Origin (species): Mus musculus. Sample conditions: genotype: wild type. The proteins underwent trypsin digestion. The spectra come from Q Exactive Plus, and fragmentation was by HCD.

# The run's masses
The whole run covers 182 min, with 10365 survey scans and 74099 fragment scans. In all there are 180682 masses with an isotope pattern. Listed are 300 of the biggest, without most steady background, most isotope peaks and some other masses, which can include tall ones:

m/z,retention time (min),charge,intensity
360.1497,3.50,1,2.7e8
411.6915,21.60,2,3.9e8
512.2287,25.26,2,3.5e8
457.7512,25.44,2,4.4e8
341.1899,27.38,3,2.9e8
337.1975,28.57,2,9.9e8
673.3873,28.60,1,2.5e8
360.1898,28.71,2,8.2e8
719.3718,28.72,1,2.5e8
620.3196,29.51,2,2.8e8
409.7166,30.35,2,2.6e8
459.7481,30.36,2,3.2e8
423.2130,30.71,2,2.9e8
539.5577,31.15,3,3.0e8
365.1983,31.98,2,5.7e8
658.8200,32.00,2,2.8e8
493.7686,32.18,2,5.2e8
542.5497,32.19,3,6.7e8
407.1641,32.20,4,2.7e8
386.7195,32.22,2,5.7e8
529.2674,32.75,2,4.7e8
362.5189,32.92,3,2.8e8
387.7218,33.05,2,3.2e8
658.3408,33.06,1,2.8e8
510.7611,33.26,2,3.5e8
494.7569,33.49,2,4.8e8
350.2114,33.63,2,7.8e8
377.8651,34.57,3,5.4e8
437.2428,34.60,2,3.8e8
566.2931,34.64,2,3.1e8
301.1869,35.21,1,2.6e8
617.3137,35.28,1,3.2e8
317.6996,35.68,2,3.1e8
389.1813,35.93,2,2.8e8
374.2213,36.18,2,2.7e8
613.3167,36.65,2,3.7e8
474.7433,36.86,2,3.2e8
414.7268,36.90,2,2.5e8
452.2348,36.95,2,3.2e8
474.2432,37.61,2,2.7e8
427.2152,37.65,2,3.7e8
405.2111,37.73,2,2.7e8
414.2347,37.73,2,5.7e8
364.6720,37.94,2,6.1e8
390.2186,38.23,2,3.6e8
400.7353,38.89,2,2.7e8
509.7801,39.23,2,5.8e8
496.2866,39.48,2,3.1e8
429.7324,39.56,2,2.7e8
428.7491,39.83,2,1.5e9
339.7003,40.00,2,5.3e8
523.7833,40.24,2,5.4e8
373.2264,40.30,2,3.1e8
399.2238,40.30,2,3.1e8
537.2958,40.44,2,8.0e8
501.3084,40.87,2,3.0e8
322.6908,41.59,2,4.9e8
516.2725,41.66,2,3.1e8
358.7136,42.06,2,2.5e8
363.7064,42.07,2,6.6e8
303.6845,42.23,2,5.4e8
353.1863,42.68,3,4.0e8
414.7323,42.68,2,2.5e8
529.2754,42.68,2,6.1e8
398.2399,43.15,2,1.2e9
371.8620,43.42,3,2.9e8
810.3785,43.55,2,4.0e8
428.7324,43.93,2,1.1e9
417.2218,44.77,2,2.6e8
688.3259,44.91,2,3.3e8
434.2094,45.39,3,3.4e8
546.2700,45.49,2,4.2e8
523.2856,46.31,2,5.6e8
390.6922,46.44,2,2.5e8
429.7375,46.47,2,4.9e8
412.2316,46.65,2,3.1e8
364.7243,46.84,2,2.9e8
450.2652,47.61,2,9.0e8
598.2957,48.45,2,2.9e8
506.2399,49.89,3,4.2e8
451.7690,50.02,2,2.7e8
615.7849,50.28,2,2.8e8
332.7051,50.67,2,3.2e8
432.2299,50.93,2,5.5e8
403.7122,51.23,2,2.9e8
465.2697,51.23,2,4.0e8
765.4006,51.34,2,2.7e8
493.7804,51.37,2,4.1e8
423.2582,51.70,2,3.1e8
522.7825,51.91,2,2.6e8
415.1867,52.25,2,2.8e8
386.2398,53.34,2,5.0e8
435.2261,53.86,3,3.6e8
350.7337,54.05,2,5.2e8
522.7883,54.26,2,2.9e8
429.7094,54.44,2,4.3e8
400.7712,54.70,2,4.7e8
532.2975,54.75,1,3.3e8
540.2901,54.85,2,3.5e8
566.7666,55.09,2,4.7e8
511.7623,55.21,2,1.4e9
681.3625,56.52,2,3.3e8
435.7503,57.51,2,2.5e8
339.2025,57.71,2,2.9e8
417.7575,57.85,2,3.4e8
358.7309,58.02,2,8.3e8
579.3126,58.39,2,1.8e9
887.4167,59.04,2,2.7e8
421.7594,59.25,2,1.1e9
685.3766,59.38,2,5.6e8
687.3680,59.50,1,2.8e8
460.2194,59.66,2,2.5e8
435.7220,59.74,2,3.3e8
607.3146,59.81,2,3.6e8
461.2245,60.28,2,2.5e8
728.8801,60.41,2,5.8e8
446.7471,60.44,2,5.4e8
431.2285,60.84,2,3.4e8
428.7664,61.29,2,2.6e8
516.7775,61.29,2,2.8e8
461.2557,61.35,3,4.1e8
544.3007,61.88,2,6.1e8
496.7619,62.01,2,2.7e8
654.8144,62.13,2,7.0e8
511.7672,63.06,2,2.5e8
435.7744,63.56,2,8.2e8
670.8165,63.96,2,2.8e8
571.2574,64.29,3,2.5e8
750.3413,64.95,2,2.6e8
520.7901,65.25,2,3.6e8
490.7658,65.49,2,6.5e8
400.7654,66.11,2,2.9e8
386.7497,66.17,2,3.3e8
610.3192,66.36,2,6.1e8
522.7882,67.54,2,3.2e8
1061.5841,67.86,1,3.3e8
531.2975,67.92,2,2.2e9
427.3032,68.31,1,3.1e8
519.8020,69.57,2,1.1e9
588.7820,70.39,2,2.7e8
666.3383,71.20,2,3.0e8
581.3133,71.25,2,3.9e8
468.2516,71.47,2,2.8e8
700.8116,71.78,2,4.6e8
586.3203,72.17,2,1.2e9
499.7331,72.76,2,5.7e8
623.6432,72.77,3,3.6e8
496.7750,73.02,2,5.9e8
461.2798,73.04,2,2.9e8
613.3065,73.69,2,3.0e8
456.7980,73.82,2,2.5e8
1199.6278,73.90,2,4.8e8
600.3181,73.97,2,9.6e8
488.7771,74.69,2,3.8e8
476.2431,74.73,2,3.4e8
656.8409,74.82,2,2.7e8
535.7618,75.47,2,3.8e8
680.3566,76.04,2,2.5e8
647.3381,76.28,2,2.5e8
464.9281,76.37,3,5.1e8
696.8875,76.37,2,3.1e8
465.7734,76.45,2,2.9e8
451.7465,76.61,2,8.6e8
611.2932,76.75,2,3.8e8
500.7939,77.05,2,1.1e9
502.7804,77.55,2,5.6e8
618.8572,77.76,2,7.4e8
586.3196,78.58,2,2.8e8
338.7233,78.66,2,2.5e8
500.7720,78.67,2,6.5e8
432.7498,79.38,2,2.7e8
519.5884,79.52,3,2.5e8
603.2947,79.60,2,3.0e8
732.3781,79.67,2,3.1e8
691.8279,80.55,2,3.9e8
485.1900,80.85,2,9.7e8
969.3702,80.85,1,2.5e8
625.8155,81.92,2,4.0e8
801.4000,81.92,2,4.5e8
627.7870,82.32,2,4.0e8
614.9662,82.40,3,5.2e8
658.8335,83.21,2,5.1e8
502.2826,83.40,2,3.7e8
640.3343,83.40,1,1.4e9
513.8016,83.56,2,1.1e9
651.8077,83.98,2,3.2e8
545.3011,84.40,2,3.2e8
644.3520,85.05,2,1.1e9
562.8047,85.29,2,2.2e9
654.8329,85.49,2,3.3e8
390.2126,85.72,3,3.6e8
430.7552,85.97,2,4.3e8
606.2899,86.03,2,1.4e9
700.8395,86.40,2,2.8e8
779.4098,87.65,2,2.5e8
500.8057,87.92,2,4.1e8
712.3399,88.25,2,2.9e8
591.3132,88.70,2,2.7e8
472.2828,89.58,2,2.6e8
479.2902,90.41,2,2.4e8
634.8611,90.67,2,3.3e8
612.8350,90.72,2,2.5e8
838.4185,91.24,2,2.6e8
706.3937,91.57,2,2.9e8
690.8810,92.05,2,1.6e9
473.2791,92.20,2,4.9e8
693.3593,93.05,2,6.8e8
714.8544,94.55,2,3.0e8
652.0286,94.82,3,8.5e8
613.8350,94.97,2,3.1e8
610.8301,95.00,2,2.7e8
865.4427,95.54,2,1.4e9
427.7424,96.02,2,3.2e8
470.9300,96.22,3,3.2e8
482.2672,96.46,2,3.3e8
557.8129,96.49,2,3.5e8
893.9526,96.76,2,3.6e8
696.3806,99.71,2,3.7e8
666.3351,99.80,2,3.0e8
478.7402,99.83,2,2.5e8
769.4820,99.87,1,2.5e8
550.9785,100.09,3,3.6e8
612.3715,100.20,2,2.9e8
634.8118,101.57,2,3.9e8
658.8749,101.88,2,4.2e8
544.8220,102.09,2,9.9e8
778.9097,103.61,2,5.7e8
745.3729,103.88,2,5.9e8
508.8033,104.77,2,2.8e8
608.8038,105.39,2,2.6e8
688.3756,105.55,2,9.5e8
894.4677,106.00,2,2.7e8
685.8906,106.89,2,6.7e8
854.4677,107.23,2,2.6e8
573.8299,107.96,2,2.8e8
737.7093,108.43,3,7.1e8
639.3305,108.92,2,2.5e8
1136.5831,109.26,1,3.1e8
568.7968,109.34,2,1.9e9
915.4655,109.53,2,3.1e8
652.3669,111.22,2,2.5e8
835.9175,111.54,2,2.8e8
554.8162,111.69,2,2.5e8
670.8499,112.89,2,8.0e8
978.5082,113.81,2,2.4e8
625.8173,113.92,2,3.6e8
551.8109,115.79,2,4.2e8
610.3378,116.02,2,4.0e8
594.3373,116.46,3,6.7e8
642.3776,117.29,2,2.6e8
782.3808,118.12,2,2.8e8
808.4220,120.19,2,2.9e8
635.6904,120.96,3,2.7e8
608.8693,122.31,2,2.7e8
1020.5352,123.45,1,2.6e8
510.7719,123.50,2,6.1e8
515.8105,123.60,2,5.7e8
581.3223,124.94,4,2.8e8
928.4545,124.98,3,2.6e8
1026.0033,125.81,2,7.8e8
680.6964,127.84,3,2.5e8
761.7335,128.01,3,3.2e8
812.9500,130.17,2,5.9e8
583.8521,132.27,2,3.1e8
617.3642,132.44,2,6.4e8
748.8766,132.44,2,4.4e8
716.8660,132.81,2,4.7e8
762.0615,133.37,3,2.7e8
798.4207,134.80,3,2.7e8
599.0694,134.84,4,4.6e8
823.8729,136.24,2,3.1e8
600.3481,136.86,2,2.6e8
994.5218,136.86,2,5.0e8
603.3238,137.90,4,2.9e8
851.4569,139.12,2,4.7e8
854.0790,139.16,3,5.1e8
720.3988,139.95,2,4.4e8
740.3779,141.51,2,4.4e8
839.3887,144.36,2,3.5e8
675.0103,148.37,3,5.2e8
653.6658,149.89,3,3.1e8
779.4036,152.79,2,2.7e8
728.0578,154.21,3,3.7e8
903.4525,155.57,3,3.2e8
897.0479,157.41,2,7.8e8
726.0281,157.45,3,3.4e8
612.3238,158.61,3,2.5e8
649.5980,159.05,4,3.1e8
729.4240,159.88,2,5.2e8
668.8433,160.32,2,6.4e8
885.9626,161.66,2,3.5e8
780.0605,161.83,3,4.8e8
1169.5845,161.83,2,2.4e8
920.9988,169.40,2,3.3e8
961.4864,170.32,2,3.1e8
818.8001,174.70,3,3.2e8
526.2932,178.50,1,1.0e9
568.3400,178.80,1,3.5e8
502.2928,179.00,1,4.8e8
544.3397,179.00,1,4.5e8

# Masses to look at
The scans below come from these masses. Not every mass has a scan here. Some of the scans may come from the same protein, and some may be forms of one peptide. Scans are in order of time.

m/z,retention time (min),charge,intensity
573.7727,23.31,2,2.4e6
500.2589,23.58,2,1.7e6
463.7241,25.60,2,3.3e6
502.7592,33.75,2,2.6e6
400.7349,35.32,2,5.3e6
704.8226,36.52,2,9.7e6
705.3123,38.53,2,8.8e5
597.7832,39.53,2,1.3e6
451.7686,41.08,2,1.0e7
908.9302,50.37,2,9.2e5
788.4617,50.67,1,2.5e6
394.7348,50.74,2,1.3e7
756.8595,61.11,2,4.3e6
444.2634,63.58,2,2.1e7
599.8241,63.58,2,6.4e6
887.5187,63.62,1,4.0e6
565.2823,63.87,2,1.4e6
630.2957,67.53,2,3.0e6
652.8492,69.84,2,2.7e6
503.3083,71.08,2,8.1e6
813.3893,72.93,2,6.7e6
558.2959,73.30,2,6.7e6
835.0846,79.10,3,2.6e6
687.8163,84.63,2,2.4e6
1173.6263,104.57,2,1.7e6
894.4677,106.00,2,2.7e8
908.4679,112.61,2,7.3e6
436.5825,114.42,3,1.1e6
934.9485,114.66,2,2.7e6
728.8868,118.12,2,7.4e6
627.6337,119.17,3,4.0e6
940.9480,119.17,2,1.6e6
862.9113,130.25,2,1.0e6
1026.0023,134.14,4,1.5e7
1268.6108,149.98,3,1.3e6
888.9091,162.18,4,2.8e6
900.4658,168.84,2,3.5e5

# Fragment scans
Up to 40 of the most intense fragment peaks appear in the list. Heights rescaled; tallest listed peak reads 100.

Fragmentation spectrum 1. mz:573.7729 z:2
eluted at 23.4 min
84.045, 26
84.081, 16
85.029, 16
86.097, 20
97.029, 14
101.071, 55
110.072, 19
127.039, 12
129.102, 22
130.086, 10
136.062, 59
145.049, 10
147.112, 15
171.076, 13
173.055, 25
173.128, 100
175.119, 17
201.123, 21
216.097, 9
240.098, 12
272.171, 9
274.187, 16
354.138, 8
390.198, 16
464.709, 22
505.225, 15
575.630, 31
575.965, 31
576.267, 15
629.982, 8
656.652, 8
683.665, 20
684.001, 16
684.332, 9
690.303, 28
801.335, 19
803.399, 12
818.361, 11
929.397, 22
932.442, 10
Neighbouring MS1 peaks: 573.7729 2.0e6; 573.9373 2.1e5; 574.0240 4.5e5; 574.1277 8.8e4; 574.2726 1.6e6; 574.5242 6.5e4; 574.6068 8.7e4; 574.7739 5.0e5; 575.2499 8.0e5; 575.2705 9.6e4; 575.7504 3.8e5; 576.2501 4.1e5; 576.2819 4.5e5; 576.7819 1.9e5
Likeliest peptide: SLQQNADNEK - firm
Explained peaks:
173.128,a2
101.071,immonium Q
690.303,y6
84.045,immonium E-H2O
129.102,y1-H2O
464.709,y8-H2O^2+
929.397,y8-NH3
201.123,b2
86.097,immonium L/I
801.335,y7-NH3
84.081,immonium K-NH3
390.198,y3
576.267,y5
147.112,y1
505.225,y4
818.361,y7
130.086,y1-NH3

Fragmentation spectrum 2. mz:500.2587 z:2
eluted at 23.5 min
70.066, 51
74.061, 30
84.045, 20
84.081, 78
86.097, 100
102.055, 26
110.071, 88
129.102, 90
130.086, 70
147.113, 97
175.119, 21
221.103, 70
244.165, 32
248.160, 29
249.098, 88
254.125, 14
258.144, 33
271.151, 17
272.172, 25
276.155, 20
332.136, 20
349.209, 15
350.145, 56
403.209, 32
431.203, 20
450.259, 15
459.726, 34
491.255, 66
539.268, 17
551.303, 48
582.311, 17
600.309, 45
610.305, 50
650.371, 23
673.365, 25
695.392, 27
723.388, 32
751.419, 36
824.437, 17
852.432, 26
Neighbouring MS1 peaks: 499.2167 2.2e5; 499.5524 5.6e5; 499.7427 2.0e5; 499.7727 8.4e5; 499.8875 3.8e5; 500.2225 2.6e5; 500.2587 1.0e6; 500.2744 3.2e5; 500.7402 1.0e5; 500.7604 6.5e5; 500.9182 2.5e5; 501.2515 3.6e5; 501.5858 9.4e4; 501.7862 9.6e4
Likeliest peptide: [Gln->pyro-Glu]-QHTVTTTTK - firm
Explained peaks:
147.113,y1
129.102,y1-H2O
249.098,b2
110.071,immonium H
84.081,immonium K-NH3
130.086,y1-NH3
221.103,a2
491.255,p-H2O^2+
350.145,b3
551.303,y5
751.419,y7
74.061,immonium T
248.160,y2
650.371,y6
431.203,b4-H2O
276.155,y5^2+
84.045,a1
332.136,b3-H2O
450.259,y4
349.209,y3

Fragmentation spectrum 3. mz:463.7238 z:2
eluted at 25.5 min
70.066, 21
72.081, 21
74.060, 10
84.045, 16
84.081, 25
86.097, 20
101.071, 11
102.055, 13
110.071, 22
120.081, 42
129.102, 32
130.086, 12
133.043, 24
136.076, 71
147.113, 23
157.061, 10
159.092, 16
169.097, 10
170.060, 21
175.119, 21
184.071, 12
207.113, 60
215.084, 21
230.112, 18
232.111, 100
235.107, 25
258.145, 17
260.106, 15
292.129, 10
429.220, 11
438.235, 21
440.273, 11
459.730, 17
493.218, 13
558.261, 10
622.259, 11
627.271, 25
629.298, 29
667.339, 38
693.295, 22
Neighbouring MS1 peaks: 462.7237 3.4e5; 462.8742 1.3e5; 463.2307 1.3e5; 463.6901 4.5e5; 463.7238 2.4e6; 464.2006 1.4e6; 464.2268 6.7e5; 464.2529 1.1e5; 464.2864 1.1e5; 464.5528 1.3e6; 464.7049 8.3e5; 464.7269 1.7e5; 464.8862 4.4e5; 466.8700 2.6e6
Likeliest peptide: C[Carbamidomethyl]VTQYQK - fair
Explained peaks:
232.111,a2
136.076,immonium Y
667.339,y5
129.102,y1-H2O
84.081,immonium K-NH3
133.043,a1
147.113,y1
72.081,immonium V
438.235,y3
258.145,y2-NH3
84.045,immonium Q-NH3
260.106,b2
130.086,y1-NH3
101.071,immonium Q
74.060,immonium T

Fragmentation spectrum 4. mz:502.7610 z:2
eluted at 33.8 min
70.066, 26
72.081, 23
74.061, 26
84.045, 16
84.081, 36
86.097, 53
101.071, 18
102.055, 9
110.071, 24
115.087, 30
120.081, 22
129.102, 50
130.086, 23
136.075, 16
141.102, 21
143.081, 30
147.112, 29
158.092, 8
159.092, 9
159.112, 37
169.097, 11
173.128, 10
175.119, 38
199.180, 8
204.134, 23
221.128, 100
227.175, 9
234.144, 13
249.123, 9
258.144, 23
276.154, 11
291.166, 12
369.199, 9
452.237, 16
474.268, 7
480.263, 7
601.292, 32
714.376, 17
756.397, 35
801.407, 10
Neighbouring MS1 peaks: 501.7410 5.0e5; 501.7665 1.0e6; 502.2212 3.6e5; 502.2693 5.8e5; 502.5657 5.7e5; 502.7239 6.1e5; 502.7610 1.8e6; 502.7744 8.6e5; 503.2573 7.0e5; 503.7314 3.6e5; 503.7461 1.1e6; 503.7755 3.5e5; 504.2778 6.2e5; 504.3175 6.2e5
Likeliest peptide: TFGNHTLSK - firm
Explained peaks:
221.128,a2
86.097,immonium L/I
129.102,y1-H2O
84.081,immonium K-NH3
756.397,y7
147.112,y1
74.061,a1
110.071,immonium H
130.086,y1-NH3
120.081,immonium F
452.237,y8^2+
234.144,y2
249.123,b2

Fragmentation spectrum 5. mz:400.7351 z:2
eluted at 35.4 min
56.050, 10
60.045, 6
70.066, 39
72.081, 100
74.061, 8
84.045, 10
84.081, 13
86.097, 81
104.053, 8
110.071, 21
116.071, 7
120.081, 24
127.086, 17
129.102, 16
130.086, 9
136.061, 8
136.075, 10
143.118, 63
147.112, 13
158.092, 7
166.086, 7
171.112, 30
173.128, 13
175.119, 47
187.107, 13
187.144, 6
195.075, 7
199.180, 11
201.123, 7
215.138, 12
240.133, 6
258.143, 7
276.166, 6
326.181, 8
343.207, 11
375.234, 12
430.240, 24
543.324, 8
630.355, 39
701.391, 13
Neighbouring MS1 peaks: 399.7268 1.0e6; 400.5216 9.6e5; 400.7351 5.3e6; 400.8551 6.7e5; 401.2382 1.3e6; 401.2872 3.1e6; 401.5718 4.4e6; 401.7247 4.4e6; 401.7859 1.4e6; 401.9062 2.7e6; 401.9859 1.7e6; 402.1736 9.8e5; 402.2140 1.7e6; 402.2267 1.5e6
Likeliest peptide: VASLSPAR - firm
Explained peaks:
72.081,immonium V
86.097,immonium L/I
143.118,a2
175.119,y1
70.066,immonium P
630.355,y6
171.112,b2
430.240,y4
701.391,y7
173.128,int(SL-CO)
343.207,y3
543.324,y5
326.181,y3-NH3
258.143,b3
201.123,int(SL)
158.092,y1-NH3
60.045,immonium S
240.133,b3-H2O

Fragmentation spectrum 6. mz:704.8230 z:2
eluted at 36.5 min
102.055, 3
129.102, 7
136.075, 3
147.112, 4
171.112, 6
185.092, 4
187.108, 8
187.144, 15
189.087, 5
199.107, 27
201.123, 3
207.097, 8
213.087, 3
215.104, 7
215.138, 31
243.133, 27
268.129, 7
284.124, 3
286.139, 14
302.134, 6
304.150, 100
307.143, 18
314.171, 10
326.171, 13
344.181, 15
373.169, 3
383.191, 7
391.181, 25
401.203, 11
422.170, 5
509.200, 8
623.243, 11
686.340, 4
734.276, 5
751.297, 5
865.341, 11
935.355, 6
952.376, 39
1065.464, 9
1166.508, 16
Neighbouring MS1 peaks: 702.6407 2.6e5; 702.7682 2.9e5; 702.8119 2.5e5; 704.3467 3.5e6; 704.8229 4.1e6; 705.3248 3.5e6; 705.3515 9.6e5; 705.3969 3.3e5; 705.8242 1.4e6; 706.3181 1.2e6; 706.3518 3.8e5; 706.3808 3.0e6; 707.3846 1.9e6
Likeliest peptide: LETLSNQNSDC[Carbamidomethyl]K - firm
Explained peaks:
952.376,y8
215.138,a2
243.133,b2
307.143,y2
1166.508,y10
344.181,b3
326.171,b3-H2O
623.243,y5
865.341,y7
1065.464,y9
509.200,y4
129.102,y1-H2O
935.355,y8-NH3
751.297,y6
734.276,y6-NH3
422.170,y3
147.112,y1
201.123,int(LS)
102.055,immonium E

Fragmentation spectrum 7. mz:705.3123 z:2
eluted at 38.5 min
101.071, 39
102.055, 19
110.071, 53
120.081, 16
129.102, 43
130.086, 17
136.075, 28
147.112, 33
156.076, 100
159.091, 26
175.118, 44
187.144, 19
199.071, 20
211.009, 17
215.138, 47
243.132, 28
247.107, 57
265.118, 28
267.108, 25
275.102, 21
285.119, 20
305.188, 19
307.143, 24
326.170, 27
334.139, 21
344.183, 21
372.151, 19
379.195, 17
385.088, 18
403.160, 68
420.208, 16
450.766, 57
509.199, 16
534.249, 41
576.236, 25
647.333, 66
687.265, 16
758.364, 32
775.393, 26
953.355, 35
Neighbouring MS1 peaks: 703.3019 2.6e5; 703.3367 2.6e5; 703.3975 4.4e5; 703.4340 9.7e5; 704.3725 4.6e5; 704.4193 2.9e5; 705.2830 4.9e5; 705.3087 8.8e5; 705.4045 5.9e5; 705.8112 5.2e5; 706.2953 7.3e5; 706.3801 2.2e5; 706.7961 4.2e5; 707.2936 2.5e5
Likeliest peptide: LETLSNQN[Deamidated]SDC[Carbamidomethyl]K - tentative; or LETLSN[Deamidated]QNSDC[Carbamidomethyl]K - tentative; or LETLSNQ[Deamidated]NSDC[Carbamidomethyl]K - speculative
Too few site-determining ions to place the modification firmly.
Explained peaks (first sequence):
215.138,a2
129.102,y1-H2O
101.071,immonium Q
953.355,y8
147.112,y1
243.132,b2
326.170,b3-H2O
307.143,y2
344.183,b3
102.055,immonium E
130.086,y1-NH3
509.199,y4

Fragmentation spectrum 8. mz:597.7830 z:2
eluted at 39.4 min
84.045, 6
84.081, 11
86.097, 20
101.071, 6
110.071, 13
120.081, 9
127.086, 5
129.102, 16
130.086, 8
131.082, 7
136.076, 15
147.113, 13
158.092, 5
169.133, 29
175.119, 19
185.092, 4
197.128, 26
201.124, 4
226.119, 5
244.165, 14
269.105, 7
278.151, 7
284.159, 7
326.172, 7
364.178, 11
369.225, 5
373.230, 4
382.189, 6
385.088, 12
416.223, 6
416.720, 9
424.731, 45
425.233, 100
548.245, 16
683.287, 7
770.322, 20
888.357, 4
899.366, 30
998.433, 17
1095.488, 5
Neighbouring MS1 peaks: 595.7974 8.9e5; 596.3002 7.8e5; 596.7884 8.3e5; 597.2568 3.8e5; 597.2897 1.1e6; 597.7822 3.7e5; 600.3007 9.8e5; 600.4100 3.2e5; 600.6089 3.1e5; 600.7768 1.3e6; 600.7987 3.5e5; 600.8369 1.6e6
Likeliest peptide: VPVESC[Carbamidomethyl]GQYR - firm
Explained peaks:
425.233,b4
899.366,y7
169.133,a2
197.128,b2
770.322,y6
175.119,y1
998.433,y8
548.245,y9^2+
136.076,immonium Y
326.172,int(PVE)
683.287,y5
101.071,immonium Q
84.045,immonium E-H2O
1095.488,y9
158.092,y1-NH3

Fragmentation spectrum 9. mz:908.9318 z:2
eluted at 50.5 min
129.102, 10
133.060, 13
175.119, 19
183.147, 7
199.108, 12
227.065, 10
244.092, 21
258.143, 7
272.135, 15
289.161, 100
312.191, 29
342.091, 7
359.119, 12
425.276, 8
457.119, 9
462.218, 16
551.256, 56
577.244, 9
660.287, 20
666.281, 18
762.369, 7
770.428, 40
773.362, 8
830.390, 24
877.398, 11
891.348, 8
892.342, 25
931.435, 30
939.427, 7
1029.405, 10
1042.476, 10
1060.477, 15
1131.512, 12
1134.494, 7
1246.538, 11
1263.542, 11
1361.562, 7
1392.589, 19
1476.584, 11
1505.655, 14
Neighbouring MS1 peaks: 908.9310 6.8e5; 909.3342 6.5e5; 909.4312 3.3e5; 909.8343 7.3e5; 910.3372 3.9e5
Likeliest peptide: TPIIEEEQN[Deamidated]NSANTQK - fair
Explained peaks:
312.191,b3
1392.589,y12
1505.655,y13
199.108,b2
1263.542,y11
877.398,y8
129.102,y1-H2O
425.276,b4
762.369,y7
258.143,y2-NH3
1134.494,y10

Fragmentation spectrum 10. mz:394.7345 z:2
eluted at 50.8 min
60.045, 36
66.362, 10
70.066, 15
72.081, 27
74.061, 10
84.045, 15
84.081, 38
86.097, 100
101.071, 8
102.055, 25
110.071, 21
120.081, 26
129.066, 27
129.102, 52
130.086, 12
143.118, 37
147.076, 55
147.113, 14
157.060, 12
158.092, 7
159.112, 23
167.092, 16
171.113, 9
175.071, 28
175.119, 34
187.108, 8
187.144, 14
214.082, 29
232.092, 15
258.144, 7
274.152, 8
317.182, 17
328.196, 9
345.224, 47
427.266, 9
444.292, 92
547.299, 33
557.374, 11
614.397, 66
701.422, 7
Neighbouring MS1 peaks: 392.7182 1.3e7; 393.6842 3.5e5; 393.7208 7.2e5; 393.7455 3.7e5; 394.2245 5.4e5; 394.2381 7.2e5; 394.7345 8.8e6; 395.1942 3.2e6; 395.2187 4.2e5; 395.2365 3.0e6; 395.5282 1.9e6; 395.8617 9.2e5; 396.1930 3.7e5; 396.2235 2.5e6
Likeliest peptide: SSGIVGIR - firm
Explained peaks:
86.097,immonium L/I
444.292,y4
614.397,y6
147.076,a2
345.224,y3
143.118,int(GI-CO)
60.045,a1
175.119,y1
214.082,b3-H2O
175.071,b2
72.081,immonium V
232.092,b3
157.060,b2-H2O
557.374,y5
427.266,y4-NH3
171.113,int(GI)
328.196,y3-NH3
258.144,int(SGI)
158.092,y1-NH3
701.422,y7

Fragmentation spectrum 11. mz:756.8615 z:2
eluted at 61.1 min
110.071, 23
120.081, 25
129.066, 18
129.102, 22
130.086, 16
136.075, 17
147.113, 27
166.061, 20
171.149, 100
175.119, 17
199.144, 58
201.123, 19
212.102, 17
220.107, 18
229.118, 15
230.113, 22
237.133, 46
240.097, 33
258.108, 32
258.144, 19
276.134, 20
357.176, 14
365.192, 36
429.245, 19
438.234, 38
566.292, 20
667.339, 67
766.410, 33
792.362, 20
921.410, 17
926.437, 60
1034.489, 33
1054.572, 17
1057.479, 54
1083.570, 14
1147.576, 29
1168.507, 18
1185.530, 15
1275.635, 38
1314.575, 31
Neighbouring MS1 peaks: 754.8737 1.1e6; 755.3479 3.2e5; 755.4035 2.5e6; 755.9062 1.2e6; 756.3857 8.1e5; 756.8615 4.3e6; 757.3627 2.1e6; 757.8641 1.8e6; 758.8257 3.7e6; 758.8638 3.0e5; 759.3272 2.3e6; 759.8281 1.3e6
Likeliest peptide: VVEQMC[Carbamidomethyl]VTQYQK - firm
Explained peaks:
171.149,a2
667.339,y5
926.437,y7
199.144,b2
1057.479,y8
438.234,y3
766.410,y6
240.097,int(EQ-H2O)
258.108,int(EQ)
1314.575,y10
147.113,y1
230.113,int(TQ)
129.102,y1-H2O
566.292,y4
201.123,int(VT)
258.144,y2-NH3
1168.507,y9-NH3
212.102,int(TQ-H2O)
136.075,immonium Y
130.086,y1-NH3
1185.530,y9
229.118,int(VE)
357.176,int(VEQ)
Probably co-isolated: VHQILEGSNEVMR (2+, m/z 756.38): y1 175.119, b2 237.133, b3 365.192, y7 792.362, y8 921.410, y9 1034.489, y10 1147.576, y11 1275.635

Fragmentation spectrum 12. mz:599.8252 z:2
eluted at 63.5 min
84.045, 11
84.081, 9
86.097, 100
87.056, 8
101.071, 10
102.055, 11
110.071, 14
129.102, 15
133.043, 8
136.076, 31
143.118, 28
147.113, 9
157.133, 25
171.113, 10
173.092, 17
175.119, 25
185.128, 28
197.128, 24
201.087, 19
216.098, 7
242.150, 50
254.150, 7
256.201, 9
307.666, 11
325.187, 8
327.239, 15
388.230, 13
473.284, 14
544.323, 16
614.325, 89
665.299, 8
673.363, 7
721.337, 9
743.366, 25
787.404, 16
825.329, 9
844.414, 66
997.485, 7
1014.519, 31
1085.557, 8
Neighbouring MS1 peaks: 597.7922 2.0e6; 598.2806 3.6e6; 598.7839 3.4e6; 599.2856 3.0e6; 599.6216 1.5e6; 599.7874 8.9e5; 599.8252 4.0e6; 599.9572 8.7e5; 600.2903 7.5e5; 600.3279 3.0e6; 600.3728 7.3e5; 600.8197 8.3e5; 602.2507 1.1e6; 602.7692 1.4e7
Likeliest peptide: LAGLTEPEAAAR - firm
Explained peaks:
86.097,immonium L/I
614.325,y6
844.414,y8
242.150,b3
1014.519,y10
185.128,b2
143.118,int(GL-CO)
743.366,y7
157.133,a2
175.119,y1
201.087,int(EA)
173.092,int(EA-CO)
388.230,y4
84.045,immonium E-H2O
102.055,immonium E
307.666,y6^2+
171.113,int(GL)
1085.557,y11
997.485,y10-NH3

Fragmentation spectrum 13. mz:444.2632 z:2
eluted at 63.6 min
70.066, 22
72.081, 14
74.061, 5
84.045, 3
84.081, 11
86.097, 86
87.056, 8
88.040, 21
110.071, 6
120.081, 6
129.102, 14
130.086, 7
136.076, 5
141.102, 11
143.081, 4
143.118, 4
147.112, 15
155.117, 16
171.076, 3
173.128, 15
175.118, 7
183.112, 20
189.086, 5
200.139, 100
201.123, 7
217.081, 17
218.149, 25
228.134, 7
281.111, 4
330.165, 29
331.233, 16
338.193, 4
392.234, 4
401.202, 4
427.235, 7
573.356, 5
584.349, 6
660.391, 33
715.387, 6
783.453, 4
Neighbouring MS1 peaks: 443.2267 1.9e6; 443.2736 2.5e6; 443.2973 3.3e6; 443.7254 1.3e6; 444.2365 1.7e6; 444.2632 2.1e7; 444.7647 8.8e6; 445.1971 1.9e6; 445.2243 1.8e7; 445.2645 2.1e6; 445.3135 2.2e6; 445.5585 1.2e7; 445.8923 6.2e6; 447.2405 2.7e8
Likeliest peptide: NISEIIAK - good
Explained peaks:
200.139,a2
86.097,immonium L/I
660.391,y6
330.165,int(ISE)
218.149,y2
217.081,int(SE)
331.233,y3
147.112,y1
129.102,y1-H2O
84.081,immonium K-NH3
87.056,a1
130.086,y1-NH3
228.134,b2
201.123,y2-NH3
573.356,y5
189.086,int(SE-CO)
84.045,immonium E-H2O

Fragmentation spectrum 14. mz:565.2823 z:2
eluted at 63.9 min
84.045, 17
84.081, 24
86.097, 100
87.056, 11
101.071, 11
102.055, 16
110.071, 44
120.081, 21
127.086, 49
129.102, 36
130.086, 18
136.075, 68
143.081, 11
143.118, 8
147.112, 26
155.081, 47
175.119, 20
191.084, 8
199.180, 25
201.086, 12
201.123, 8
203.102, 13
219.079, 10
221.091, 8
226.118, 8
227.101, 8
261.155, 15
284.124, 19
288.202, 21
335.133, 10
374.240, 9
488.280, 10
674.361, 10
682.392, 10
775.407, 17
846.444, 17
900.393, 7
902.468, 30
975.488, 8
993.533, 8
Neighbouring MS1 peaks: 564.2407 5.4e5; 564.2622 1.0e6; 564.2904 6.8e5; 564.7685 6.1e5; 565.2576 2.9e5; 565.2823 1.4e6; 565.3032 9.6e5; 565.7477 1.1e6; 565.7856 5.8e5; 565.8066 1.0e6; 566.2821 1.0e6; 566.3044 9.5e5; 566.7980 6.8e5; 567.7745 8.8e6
Likeliest peptide: GPEATWNLNK - good
Explained peaks:
86.097,immonium L/I
127.086,a2
155.081,b2
129.102,y1-H2O
147.112,y1
84.081,immonium K-NH3
284.124,b3
130.086,y1-NH3
775.407,y6
846.444,y7
84.045,immonium E-H2O
102.055,immonium E
261.155,y2
201.086,int(EA)
87.056,immonium N
674.361,y5
488.280,y4
374.240,y3
227.101,int(PE)
975.488,y8

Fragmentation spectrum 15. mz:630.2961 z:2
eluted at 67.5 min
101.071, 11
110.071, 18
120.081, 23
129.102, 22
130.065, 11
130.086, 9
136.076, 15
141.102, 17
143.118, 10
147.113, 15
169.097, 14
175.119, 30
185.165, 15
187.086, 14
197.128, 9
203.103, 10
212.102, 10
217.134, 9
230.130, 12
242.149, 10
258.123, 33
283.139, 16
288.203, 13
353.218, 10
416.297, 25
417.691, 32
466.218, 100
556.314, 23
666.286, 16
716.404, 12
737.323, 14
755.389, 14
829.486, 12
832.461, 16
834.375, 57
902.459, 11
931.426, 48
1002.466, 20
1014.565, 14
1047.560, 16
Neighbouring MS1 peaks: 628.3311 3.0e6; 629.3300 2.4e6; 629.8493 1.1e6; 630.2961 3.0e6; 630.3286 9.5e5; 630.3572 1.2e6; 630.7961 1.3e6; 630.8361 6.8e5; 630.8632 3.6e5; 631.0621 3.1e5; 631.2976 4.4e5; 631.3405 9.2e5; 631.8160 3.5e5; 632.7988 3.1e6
Likeliest peptide: AWAPPASSMADR - firm
Explained peaks:
466.218,y9^2+
834.375,y8
931.426,y9
258.123,b2
417.691,y8^2+
175.119,y1
1002.466,y10
141.102,int(AP-CO)
666.286,y6
737.323,y7
169.097,int(AP)
230.130,a2
Probably co-isolated: FPGQLNADLRK (2+, m/z 629.85): y1 147.113, y3 416.297, y6 716.404, y7 829.486, y9 1014.565

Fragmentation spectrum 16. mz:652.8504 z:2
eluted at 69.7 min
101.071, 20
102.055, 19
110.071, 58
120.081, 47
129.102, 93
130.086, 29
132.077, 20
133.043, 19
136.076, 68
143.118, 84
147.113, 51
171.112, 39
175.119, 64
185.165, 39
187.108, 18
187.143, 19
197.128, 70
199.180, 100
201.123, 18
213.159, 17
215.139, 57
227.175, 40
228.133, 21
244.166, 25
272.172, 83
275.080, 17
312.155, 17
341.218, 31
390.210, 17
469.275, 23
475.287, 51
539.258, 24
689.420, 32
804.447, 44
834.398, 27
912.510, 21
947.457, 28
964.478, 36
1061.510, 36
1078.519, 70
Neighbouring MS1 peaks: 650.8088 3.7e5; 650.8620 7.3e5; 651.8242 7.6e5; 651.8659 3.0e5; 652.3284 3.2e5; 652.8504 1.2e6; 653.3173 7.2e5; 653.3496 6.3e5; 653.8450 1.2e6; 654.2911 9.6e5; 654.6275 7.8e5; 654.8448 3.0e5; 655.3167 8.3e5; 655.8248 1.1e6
Likeliest peptide: ILNC[Carbamidomethyl]DTITQVK - firm
Explained peaks:
199.180,a2
129.102,y1-H2O
1078.519,y9
147.113,y1
475.287,y4
804.447,y7
227.175,b2
964.478,y8
689.420,y6
341.218,b3
130.086,y1-NH3
947.457,y8-NH3
101.071,immonium Q
133.043,immonium C(cam)

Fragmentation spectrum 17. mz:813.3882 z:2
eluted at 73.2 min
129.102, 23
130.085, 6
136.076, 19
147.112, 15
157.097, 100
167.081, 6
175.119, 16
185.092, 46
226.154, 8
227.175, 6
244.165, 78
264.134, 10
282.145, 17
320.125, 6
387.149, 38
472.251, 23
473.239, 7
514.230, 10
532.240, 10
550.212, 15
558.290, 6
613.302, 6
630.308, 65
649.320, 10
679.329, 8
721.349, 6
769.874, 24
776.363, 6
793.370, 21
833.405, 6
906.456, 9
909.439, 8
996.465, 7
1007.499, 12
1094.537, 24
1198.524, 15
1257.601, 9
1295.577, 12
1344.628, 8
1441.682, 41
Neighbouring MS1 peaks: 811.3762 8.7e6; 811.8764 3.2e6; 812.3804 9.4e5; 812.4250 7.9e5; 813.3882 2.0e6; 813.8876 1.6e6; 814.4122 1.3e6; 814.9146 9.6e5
Likeliest peptide: SPPSYSTLYPSSDPK - firm
Explained peaks:
157.097,a2
244.165,y2
630.308,y6
185.092,b2
1441.682,y13
387.149,int(PSSD)
769.874,y14^2+
1094.537,y10
129.102,y1-H2O
793.370,y7
136.076,immonium Y
282.145,b3
147.112,y1
1007.499,y9
649.320,int(PSYSTL)
514.230,b5-H2O
532.240,b5
264.134,b3-H2O
906.456,y8
1257.601,y11
1344.628,y12
226.154,y2-H2O
996.465,b9
130.085,y1-NH3
721.349,y13^2+
833.405,b8
167.081,b2-H2O

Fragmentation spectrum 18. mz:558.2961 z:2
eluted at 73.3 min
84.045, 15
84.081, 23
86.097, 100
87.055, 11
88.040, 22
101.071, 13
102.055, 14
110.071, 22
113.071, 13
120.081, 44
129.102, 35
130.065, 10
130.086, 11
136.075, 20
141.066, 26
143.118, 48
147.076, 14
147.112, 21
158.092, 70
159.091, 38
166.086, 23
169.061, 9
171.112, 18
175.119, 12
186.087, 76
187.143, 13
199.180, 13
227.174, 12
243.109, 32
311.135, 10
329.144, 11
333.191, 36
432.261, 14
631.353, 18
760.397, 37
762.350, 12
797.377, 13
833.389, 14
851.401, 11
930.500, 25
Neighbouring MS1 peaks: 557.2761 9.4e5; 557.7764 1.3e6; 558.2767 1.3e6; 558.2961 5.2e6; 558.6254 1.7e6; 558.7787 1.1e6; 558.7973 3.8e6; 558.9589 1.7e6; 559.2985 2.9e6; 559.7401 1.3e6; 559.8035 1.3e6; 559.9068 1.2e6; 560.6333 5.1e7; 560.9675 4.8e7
Likeliest peptide: NAGIEAQVWK - firm
Explained peaks:
86.097,immonium L/I
186.087,b2
158.092,a2
143.118,int(GI-CO)
159.091,immonium W
760.397,y6
333.191,y2
129.102,y1-H2O
243.109,b3
930.500,y8
84.081,immonium K-NH3
147.112,y1
631.353,y5
171.112,int(GI)
84.045,immonium E-H2O
102.055,immonium E
432.261,y3
101.071,immonium Q
130.086,y1-NH3
329.144,int(EAQ)
87.055,a1
311.135,int(EAQ-H2O)
169.061,b2-NH3

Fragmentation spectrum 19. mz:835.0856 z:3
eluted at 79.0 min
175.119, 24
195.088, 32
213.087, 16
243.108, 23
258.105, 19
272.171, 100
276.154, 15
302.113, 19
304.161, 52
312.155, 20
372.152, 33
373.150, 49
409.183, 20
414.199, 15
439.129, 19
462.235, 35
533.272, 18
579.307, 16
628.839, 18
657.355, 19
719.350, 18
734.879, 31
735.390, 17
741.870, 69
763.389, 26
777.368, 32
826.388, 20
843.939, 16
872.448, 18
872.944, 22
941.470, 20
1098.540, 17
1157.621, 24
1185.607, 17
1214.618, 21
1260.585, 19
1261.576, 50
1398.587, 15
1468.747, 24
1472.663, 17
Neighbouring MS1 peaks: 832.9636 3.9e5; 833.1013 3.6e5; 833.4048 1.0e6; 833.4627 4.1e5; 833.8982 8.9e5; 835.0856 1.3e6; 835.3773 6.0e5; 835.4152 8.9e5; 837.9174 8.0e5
Likeliest peptide: PSFVTFRGEPAEGFNHLVVDER - tentative
Explained peaks:
741.870,y13^2+
304.161,y2
175.119,y1
826.388,y15-NH3^2+
1185.607,y10

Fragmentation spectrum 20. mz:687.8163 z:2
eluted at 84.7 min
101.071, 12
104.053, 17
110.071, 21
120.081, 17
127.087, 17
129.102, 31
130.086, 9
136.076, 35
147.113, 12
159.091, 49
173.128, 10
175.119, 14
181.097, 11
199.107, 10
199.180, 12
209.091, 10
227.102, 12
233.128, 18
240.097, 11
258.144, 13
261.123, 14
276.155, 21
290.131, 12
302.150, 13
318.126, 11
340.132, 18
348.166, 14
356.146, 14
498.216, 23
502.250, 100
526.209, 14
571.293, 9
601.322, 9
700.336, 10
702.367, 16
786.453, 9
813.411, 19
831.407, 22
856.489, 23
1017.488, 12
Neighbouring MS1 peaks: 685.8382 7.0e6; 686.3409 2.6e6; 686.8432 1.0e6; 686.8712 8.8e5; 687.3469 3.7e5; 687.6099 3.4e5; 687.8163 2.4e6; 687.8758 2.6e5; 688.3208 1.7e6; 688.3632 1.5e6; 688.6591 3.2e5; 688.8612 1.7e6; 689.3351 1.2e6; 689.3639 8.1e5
Likeliest peptide: EPMWETVPEEK - firm
Explained peaks:
502.250,y4
159.091,immonium W
129.102,y1-H2O
831.407,y7
276.155,y2
340.132,b3-H2O
104.053,immonium M
702.367,y6
356.146,int(PEE)
526.209,b4-H2O
258.144,y2-H2O
1017.488,y8
147.113,y1
290.131,int(MW-CO)
227.102,b2
318.126,int(MW)
209.091,b2-H2O
199.107,a2
130.086,y1-NH3
601.322,y5

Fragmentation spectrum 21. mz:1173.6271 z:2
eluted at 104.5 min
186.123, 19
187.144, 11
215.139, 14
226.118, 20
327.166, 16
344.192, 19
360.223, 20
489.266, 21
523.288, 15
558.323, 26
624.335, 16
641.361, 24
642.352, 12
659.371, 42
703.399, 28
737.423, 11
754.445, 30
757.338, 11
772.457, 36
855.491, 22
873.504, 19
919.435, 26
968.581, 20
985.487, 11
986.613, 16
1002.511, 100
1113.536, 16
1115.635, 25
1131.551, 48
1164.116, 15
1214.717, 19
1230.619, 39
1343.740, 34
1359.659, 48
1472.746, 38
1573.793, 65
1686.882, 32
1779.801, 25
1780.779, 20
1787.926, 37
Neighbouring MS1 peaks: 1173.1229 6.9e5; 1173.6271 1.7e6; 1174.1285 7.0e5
Likeliest peptide: TLTGK[Carboxymethyl]TITLEVEPSDTIENVK - tentative
Explained peaks:
1002.511,y9
1573.793,y14
1131.551,y10
1359.659,y12
1230.619,y11
1472.746,y13
1787.926,y16
1686.882,y15
703.399,y6
489.266,y4
360.223,y3
1113.536,y10-H2O
215.139,b2
187.144,a2
985.487,y9-NH3

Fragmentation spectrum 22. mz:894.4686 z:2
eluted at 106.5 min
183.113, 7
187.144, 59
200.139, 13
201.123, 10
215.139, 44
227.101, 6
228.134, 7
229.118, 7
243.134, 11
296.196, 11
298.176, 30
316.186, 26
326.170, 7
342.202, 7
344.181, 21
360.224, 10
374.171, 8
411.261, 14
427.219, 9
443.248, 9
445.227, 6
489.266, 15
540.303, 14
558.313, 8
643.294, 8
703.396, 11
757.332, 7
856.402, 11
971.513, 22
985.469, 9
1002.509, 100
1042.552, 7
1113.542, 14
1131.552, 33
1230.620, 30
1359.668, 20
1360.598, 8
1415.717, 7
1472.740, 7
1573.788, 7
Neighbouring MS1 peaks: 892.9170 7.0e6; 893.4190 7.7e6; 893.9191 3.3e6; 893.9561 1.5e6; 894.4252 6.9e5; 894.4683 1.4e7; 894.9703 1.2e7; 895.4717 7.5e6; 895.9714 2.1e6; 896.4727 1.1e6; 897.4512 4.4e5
Likeliest peptide: TITLEVEPSDTIENVK - firm
Explained peaks:
1002.509,y9
187.144,a2
215.139,b2
1131.552,y10
1230.620,y11
298.176,b3-H2O
316.186,b3
344.181,int(TLE)
1359.668,y12
489.266,y4
540.303,b5-H2O
411.261,b4-H2O
1113.542,y10-H2O
703.396,y6
243.134,int(LE)
201.123,int(EV-CO)
360.224,y3
443.248,int(TLEV)
643.294,int(PSDTIE)
558.313,b5
1573.788,y14
1472.740,y13
326.170,int(VEP)
342.202,int(LEV)
229.118,int(EV)
227.101,int(EP)

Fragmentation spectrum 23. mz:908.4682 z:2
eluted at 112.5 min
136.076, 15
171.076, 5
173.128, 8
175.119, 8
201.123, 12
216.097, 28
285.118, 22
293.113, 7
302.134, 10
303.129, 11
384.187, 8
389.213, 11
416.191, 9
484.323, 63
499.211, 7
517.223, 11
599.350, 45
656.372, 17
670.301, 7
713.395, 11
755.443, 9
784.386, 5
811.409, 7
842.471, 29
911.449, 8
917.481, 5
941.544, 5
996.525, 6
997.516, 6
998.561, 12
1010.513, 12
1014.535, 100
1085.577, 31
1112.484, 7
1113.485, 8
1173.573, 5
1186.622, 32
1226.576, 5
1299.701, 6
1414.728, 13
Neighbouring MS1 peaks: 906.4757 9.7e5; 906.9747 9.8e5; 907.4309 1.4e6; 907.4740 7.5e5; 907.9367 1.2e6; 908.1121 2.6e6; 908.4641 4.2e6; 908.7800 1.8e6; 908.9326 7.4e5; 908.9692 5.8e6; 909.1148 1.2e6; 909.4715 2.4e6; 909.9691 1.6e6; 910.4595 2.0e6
Likeliest peptide: SQSVDITAPGFNPLGGAGK - firm
Explained peaks:
1014.535,y11
599.350,y7
1186.622,y13
1085.577,y12
216.097,b2
285.118,b3-H2O
1414.728,y15
303.129,b3
389.213,y5
517.223,b5
713.395,y8
302.134,int(SVD)
416.191,int(PGFN)
384.187,b4-H2O
499.211,b5-H2O
997.516,y11-NH3
1299.701,y14
917.481,y10
784.386,b8-H2O

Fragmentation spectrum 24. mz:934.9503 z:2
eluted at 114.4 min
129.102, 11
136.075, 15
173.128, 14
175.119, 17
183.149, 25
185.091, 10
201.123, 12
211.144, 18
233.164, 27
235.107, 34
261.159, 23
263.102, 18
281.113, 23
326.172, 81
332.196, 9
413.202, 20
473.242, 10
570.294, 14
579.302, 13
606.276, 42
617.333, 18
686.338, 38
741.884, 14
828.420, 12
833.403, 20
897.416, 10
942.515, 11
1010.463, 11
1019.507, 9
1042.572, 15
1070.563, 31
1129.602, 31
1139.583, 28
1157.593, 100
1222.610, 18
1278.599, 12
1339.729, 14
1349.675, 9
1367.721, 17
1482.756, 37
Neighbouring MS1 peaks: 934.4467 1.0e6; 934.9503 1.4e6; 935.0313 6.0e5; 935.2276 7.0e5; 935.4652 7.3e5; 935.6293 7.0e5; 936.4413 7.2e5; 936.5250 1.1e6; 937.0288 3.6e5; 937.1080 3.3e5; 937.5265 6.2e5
Likeliest peptide: AC[Carbamidomethyl]FLVTDYAPSPDGSIR - tentative
Explained peaks:
175.119,y1
136.075,immonium Y
1278.599,y12
828.420,y8

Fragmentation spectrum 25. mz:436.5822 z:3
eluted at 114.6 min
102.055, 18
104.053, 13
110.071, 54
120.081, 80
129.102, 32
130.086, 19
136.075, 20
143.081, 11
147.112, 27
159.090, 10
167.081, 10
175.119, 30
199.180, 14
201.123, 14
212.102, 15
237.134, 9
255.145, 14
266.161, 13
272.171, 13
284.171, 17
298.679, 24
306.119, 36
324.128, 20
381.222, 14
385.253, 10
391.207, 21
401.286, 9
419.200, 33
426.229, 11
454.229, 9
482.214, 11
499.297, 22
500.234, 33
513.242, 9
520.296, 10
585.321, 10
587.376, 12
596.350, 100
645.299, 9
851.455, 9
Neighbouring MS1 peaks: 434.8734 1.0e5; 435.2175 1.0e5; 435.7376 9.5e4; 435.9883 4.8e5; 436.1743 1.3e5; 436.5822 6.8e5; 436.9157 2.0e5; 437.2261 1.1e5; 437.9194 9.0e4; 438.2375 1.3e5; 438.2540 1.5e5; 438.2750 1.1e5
Likeliest peptide: PSSLDLVPNLPR - firm
Explained peaks:
596.350,y5
500.234,b5
175.119,y1
298.679,y5^2+
499.297,y4
255.145,y2-NH3
272.171,y2
385.253,y3
167.081,b2-H2O

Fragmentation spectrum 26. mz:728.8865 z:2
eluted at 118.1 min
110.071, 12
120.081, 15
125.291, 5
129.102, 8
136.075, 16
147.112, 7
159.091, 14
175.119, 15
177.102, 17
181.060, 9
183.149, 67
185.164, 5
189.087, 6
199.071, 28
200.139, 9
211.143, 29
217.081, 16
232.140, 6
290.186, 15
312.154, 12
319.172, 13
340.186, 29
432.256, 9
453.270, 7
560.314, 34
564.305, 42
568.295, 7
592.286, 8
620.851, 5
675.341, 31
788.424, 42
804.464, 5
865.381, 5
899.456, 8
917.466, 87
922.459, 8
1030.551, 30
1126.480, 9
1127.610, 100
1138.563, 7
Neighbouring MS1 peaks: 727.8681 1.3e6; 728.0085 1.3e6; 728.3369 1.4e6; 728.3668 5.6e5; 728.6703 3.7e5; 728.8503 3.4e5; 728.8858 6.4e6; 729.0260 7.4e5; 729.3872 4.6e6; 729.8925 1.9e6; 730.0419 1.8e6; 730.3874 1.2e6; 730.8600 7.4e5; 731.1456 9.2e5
Likeliest peptide: ESLPIELDQLSGR - firm
Explained peaks:
1127.610,y10
917.466,y8
183.149,int(LP-CO)
564.305,y10^2+
788.424,y7
560.314,y5
675.341,y6
1030.551,y9
340.186,int(PIE)
211.143,int(LP)
199.071,b2-H2O
217.081,b2
175.119,y1
319.172,y3
312.154,b3-H2O
432.256,y4
899.456,y8-H2O
453.270,int(LPIE)
568.295,int(PIELD)
232.140,y2
189.087,a2
620.851,y11^2+

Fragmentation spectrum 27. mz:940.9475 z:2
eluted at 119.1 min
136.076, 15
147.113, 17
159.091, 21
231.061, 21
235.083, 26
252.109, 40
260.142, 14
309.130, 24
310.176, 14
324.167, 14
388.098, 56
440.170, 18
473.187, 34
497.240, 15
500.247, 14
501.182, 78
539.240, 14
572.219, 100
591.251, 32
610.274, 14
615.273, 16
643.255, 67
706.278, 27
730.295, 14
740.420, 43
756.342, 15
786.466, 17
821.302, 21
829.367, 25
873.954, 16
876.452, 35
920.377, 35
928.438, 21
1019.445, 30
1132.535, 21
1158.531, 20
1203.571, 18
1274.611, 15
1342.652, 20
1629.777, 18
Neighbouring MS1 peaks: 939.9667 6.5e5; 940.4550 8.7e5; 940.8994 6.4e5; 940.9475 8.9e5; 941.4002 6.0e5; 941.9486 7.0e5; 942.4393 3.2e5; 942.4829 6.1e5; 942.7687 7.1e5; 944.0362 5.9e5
Likeliest peptide: NHGMVALGDTVEEAFYK - firm
Explained peaks:
252.109,b2
235.083,b2-NH3
309.130,b3
1158.531,y10
1342.652,y12
440.170,b4
1629.777,y15
147.113,y1
136.076,immonium Y
539.240,b5
310.176,y2
610.274,b6

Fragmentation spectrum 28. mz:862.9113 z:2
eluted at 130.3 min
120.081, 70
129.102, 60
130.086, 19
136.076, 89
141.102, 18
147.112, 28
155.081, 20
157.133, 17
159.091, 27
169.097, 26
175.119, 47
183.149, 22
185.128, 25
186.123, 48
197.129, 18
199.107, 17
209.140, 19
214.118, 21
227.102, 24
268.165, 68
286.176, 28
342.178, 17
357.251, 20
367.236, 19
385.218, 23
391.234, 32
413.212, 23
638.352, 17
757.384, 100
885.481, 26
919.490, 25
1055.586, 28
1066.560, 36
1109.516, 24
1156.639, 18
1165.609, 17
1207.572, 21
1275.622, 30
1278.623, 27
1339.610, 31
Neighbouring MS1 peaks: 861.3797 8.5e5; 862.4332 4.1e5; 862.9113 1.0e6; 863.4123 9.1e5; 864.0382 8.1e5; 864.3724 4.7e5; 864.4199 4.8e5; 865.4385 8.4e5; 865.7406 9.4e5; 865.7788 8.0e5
Likeliest peptide: [Carbamidomethyl]-DSDGQVFGALASEPFK - speculative; or DSD[Carbamidomethyl]GQVFGALASEPFK - speculative; or D[Carbamidomethyl]SDGQVFGALASEPFK - speculative
Too few site-determining ions to place the modification firmly.
Explained peaks (first sequence):
120.081,immonium F
129.102,y1-H2O
1066.560,y10
391.234,y3
147.112,y1
919.490,y9
130.086,y1-NH3
1165.609,y11

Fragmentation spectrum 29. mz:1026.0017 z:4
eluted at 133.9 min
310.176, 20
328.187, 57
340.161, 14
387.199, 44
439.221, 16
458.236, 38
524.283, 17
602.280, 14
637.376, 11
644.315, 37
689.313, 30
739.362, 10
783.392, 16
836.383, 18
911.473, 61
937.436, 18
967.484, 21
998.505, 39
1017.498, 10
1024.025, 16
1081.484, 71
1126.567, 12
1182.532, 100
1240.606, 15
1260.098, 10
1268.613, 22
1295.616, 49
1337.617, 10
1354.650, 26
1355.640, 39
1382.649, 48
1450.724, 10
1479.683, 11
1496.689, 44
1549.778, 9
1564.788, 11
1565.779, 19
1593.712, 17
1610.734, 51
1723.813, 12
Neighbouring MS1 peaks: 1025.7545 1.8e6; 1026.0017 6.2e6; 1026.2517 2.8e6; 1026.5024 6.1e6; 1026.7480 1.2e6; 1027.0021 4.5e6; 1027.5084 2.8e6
Likeliest peptide: no confident match

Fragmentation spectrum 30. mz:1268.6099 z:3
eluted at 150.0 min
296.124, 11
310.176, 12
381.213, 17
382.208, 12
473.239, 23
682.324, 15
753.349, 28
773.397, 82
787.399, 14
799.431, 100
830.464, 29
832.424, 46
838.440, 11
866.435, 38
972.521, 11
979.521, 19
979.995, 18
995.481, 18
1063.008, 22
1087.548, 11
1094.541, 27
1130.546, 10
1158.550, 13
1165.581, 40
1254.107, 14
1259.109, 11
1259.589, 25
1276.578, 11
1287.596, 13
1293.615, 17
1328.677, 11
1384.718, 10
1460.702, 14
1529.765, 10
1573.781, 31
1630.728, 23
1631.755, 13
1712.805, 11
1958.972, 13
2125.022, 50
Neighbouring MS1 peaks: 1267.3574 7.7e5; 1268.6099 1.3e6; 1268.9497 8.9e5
Likeliest peptide: no reliable match

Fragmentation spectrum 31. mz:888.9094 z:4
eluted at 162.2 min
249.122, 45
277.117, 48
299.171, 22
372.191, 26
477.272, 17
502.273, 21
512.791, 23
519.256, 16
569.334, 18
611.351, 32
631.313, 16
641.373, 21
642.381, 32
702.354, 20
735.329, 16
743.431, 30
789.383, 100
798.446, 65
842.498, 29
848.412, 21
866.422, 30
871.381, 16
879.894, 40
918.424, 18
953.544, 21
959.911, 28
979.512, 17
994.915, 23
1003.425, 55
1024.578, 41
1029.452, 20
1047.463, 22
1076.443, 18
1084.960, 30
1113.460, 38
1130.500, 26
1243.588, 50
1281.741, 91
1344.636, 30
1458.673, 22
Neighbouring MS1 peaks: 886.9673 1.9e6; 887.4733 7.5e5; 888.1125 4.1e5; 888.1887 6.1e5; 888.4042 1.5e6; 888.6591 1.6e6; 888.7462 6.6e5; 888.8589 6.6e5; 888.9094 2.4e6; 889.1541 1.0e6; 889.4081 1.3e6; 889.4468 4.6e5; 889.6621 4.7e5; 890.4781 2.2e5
Likeliest peptide: no peptide assigned

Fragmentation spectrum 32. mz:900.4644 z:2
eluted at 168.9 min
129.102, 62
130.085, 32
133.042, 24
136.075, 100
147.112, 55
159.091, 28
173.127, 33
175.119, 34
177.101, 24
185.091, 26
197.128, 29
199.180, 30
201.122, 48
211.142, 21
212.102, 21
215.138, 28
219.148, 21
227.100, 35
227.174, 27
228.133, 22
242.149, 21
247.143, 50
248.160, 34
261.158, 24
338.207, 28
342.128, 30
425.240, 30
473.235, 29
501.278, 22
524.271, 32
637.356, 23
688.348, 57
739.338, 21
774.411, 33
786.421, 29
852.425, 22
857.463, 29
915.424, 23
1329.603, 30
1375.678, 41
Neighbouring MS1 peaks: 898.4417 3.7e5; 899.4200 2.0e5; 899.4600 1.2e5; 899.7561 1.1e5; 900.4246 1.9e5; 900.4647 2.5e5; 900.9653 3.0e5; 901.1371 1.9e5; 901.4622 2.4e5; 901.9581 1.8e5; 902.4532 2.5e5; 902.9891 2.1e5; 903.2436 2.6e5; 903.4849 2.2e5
Likeliest peptide: [Gln->pyro-Glu]-QLLSPEDFLHLFETK - firm
Explained peaks:
129.102,y1-H2O
688.348,y11^2+
147.112,y1
1375.678,y11
248.160,y2
774.411,y6
130.085,y1-NH3
524.271,y4
425.240,b4
342.128,int(PED)
197.128,a2
338.207,b3
637.356,y5
739.338,int(PEDFLH)

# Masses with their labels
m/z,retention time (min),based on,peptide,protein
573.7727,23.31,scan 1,SLQQNADNEK,Ptprn2
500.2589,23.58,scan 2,[Gln->pyro-Glu]-QHTVTTTTK,Prnp
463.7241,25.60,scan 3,C[Carbamidomethyl]VTQYQK (uncertain),"Prnp, if the peptide is right"
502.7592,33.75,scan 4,TFGNHTLSK,Oxr1
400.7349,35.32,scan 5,VASLSPAR,Synpo
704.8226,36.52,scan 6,LETLSNQNSDC[Carbamidomethyl]K,Erc2
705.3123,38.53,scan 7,LETLSNQN[Deamidated]SDC[Carbamidomethyl]K (site uncertain),Erc2
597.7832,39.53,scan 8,VPVESC[Carbamidomethyl]GQYR,Plxna4
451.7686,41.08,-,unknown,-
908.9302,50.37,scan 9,TPIIEEEQN[Deamidated]NSANTQK (uncertain),"Oxr1, if the peptide is right"
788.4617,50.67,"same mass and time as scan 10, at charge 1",SSGIVGIR,Slc38a3
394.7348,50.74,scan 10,SSGIVGIR,Slc38a3
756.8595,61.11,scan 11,VVEQMC[Carbamidomethyl]VTQYQK,Prnp
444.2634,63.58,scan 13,NISEIIAK,Atp6v1c1
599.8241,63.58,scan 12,LAGLTEPEAAAR,Kcnc3
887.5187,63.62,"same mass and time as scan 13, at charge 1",NISEIIAK,Atp6v1c1
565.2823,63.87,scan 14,GPEATWNLNK,Lamp5
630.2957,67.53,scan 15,AWAPPASSMADR,Synpo
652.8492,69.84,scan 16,ILNC[Carbamidomethyl]DTITQVK,Plxna4
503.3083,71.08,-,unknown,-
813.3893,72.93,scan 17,SPPSYSTLYPSSDPK,Synpo
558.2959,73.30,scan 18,NAGIEAQVWK,Synpo
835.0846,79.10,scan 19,PSFVTFRGEPAEGFNHLVVDER (uncertain),"Plxna4, if the peptide is right"
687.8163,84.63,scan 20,EPMWETVPEEK,Mrps10
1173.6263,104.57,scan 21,TLTGK[Carboxymethyl]TITLEVEPSDTIENVK (only a guess),"Rps27a (or a close relative), if the peptide is right"
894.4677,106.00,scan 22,TITLEVEPSDTIENVK,Rps27a (or a close relative)
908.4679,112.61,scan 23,SQSVDITAPGFNPLGGAGK,Oxr1
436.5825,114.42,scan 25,PSSLDLVPNLPR,Synpo
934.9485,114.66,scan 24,AC[Carbamidomethyl]FLVTDYAPSPDGSIR (uncertain),"Kcnc3, if the peptide is right"
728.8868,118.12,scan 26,ESLPIELDQLSGR,Oxr1
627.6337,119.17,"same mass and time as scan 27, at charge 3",NHGMVALGDTVEEAFYK,Add2
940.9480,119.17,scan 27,NHGMVALGDTVEEAFYK,Add2
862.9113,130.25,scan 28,[Carbamidomethyl]-DSDGQVFGALASEPFK (only a guess),"Oxr1, if the peptide is right"
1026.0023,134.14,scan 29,unknown,-
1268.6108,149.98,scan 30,unknown,-
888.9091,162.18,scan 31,unknown,-
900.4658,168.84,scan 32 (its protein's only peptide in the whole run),[Gln->pyro-Glu]-QLLSPEDFLHLFETK,Gtpbp10 (rests on one peptide)

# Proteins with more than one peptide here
- Scans 2 and 11: 2 peptides of Major prion protein (Prnp, P04925). These scans cover residues 185-193 and 208-219 of its 254 residues. Scan 3 may belong here too.
- Scans 4, 23 and 26: 3 peptides of Oxidation resistance protein 1 (Oxr1, Q4KMM3). These scans cover residues 13-31, 284-296 and 843-851 of its 866 residues. Scans 9 and 28 may belong here too.
- Scans 5, 15, 17, 18 and 25: 5 peptides of Synaptopodin (Synpo, Q8CC35). These scans cover residues 500-511, 567-581, 761-768, 837-848 and 914-923 of its 929 residues.
- Scans 8 and 16: 2 peptides of Plexin-A4 (Plxna4, Q80UG2). These scans cover residues 504-513 and 1518-1528 of its 1893 residues. Scan 19 may belong here too.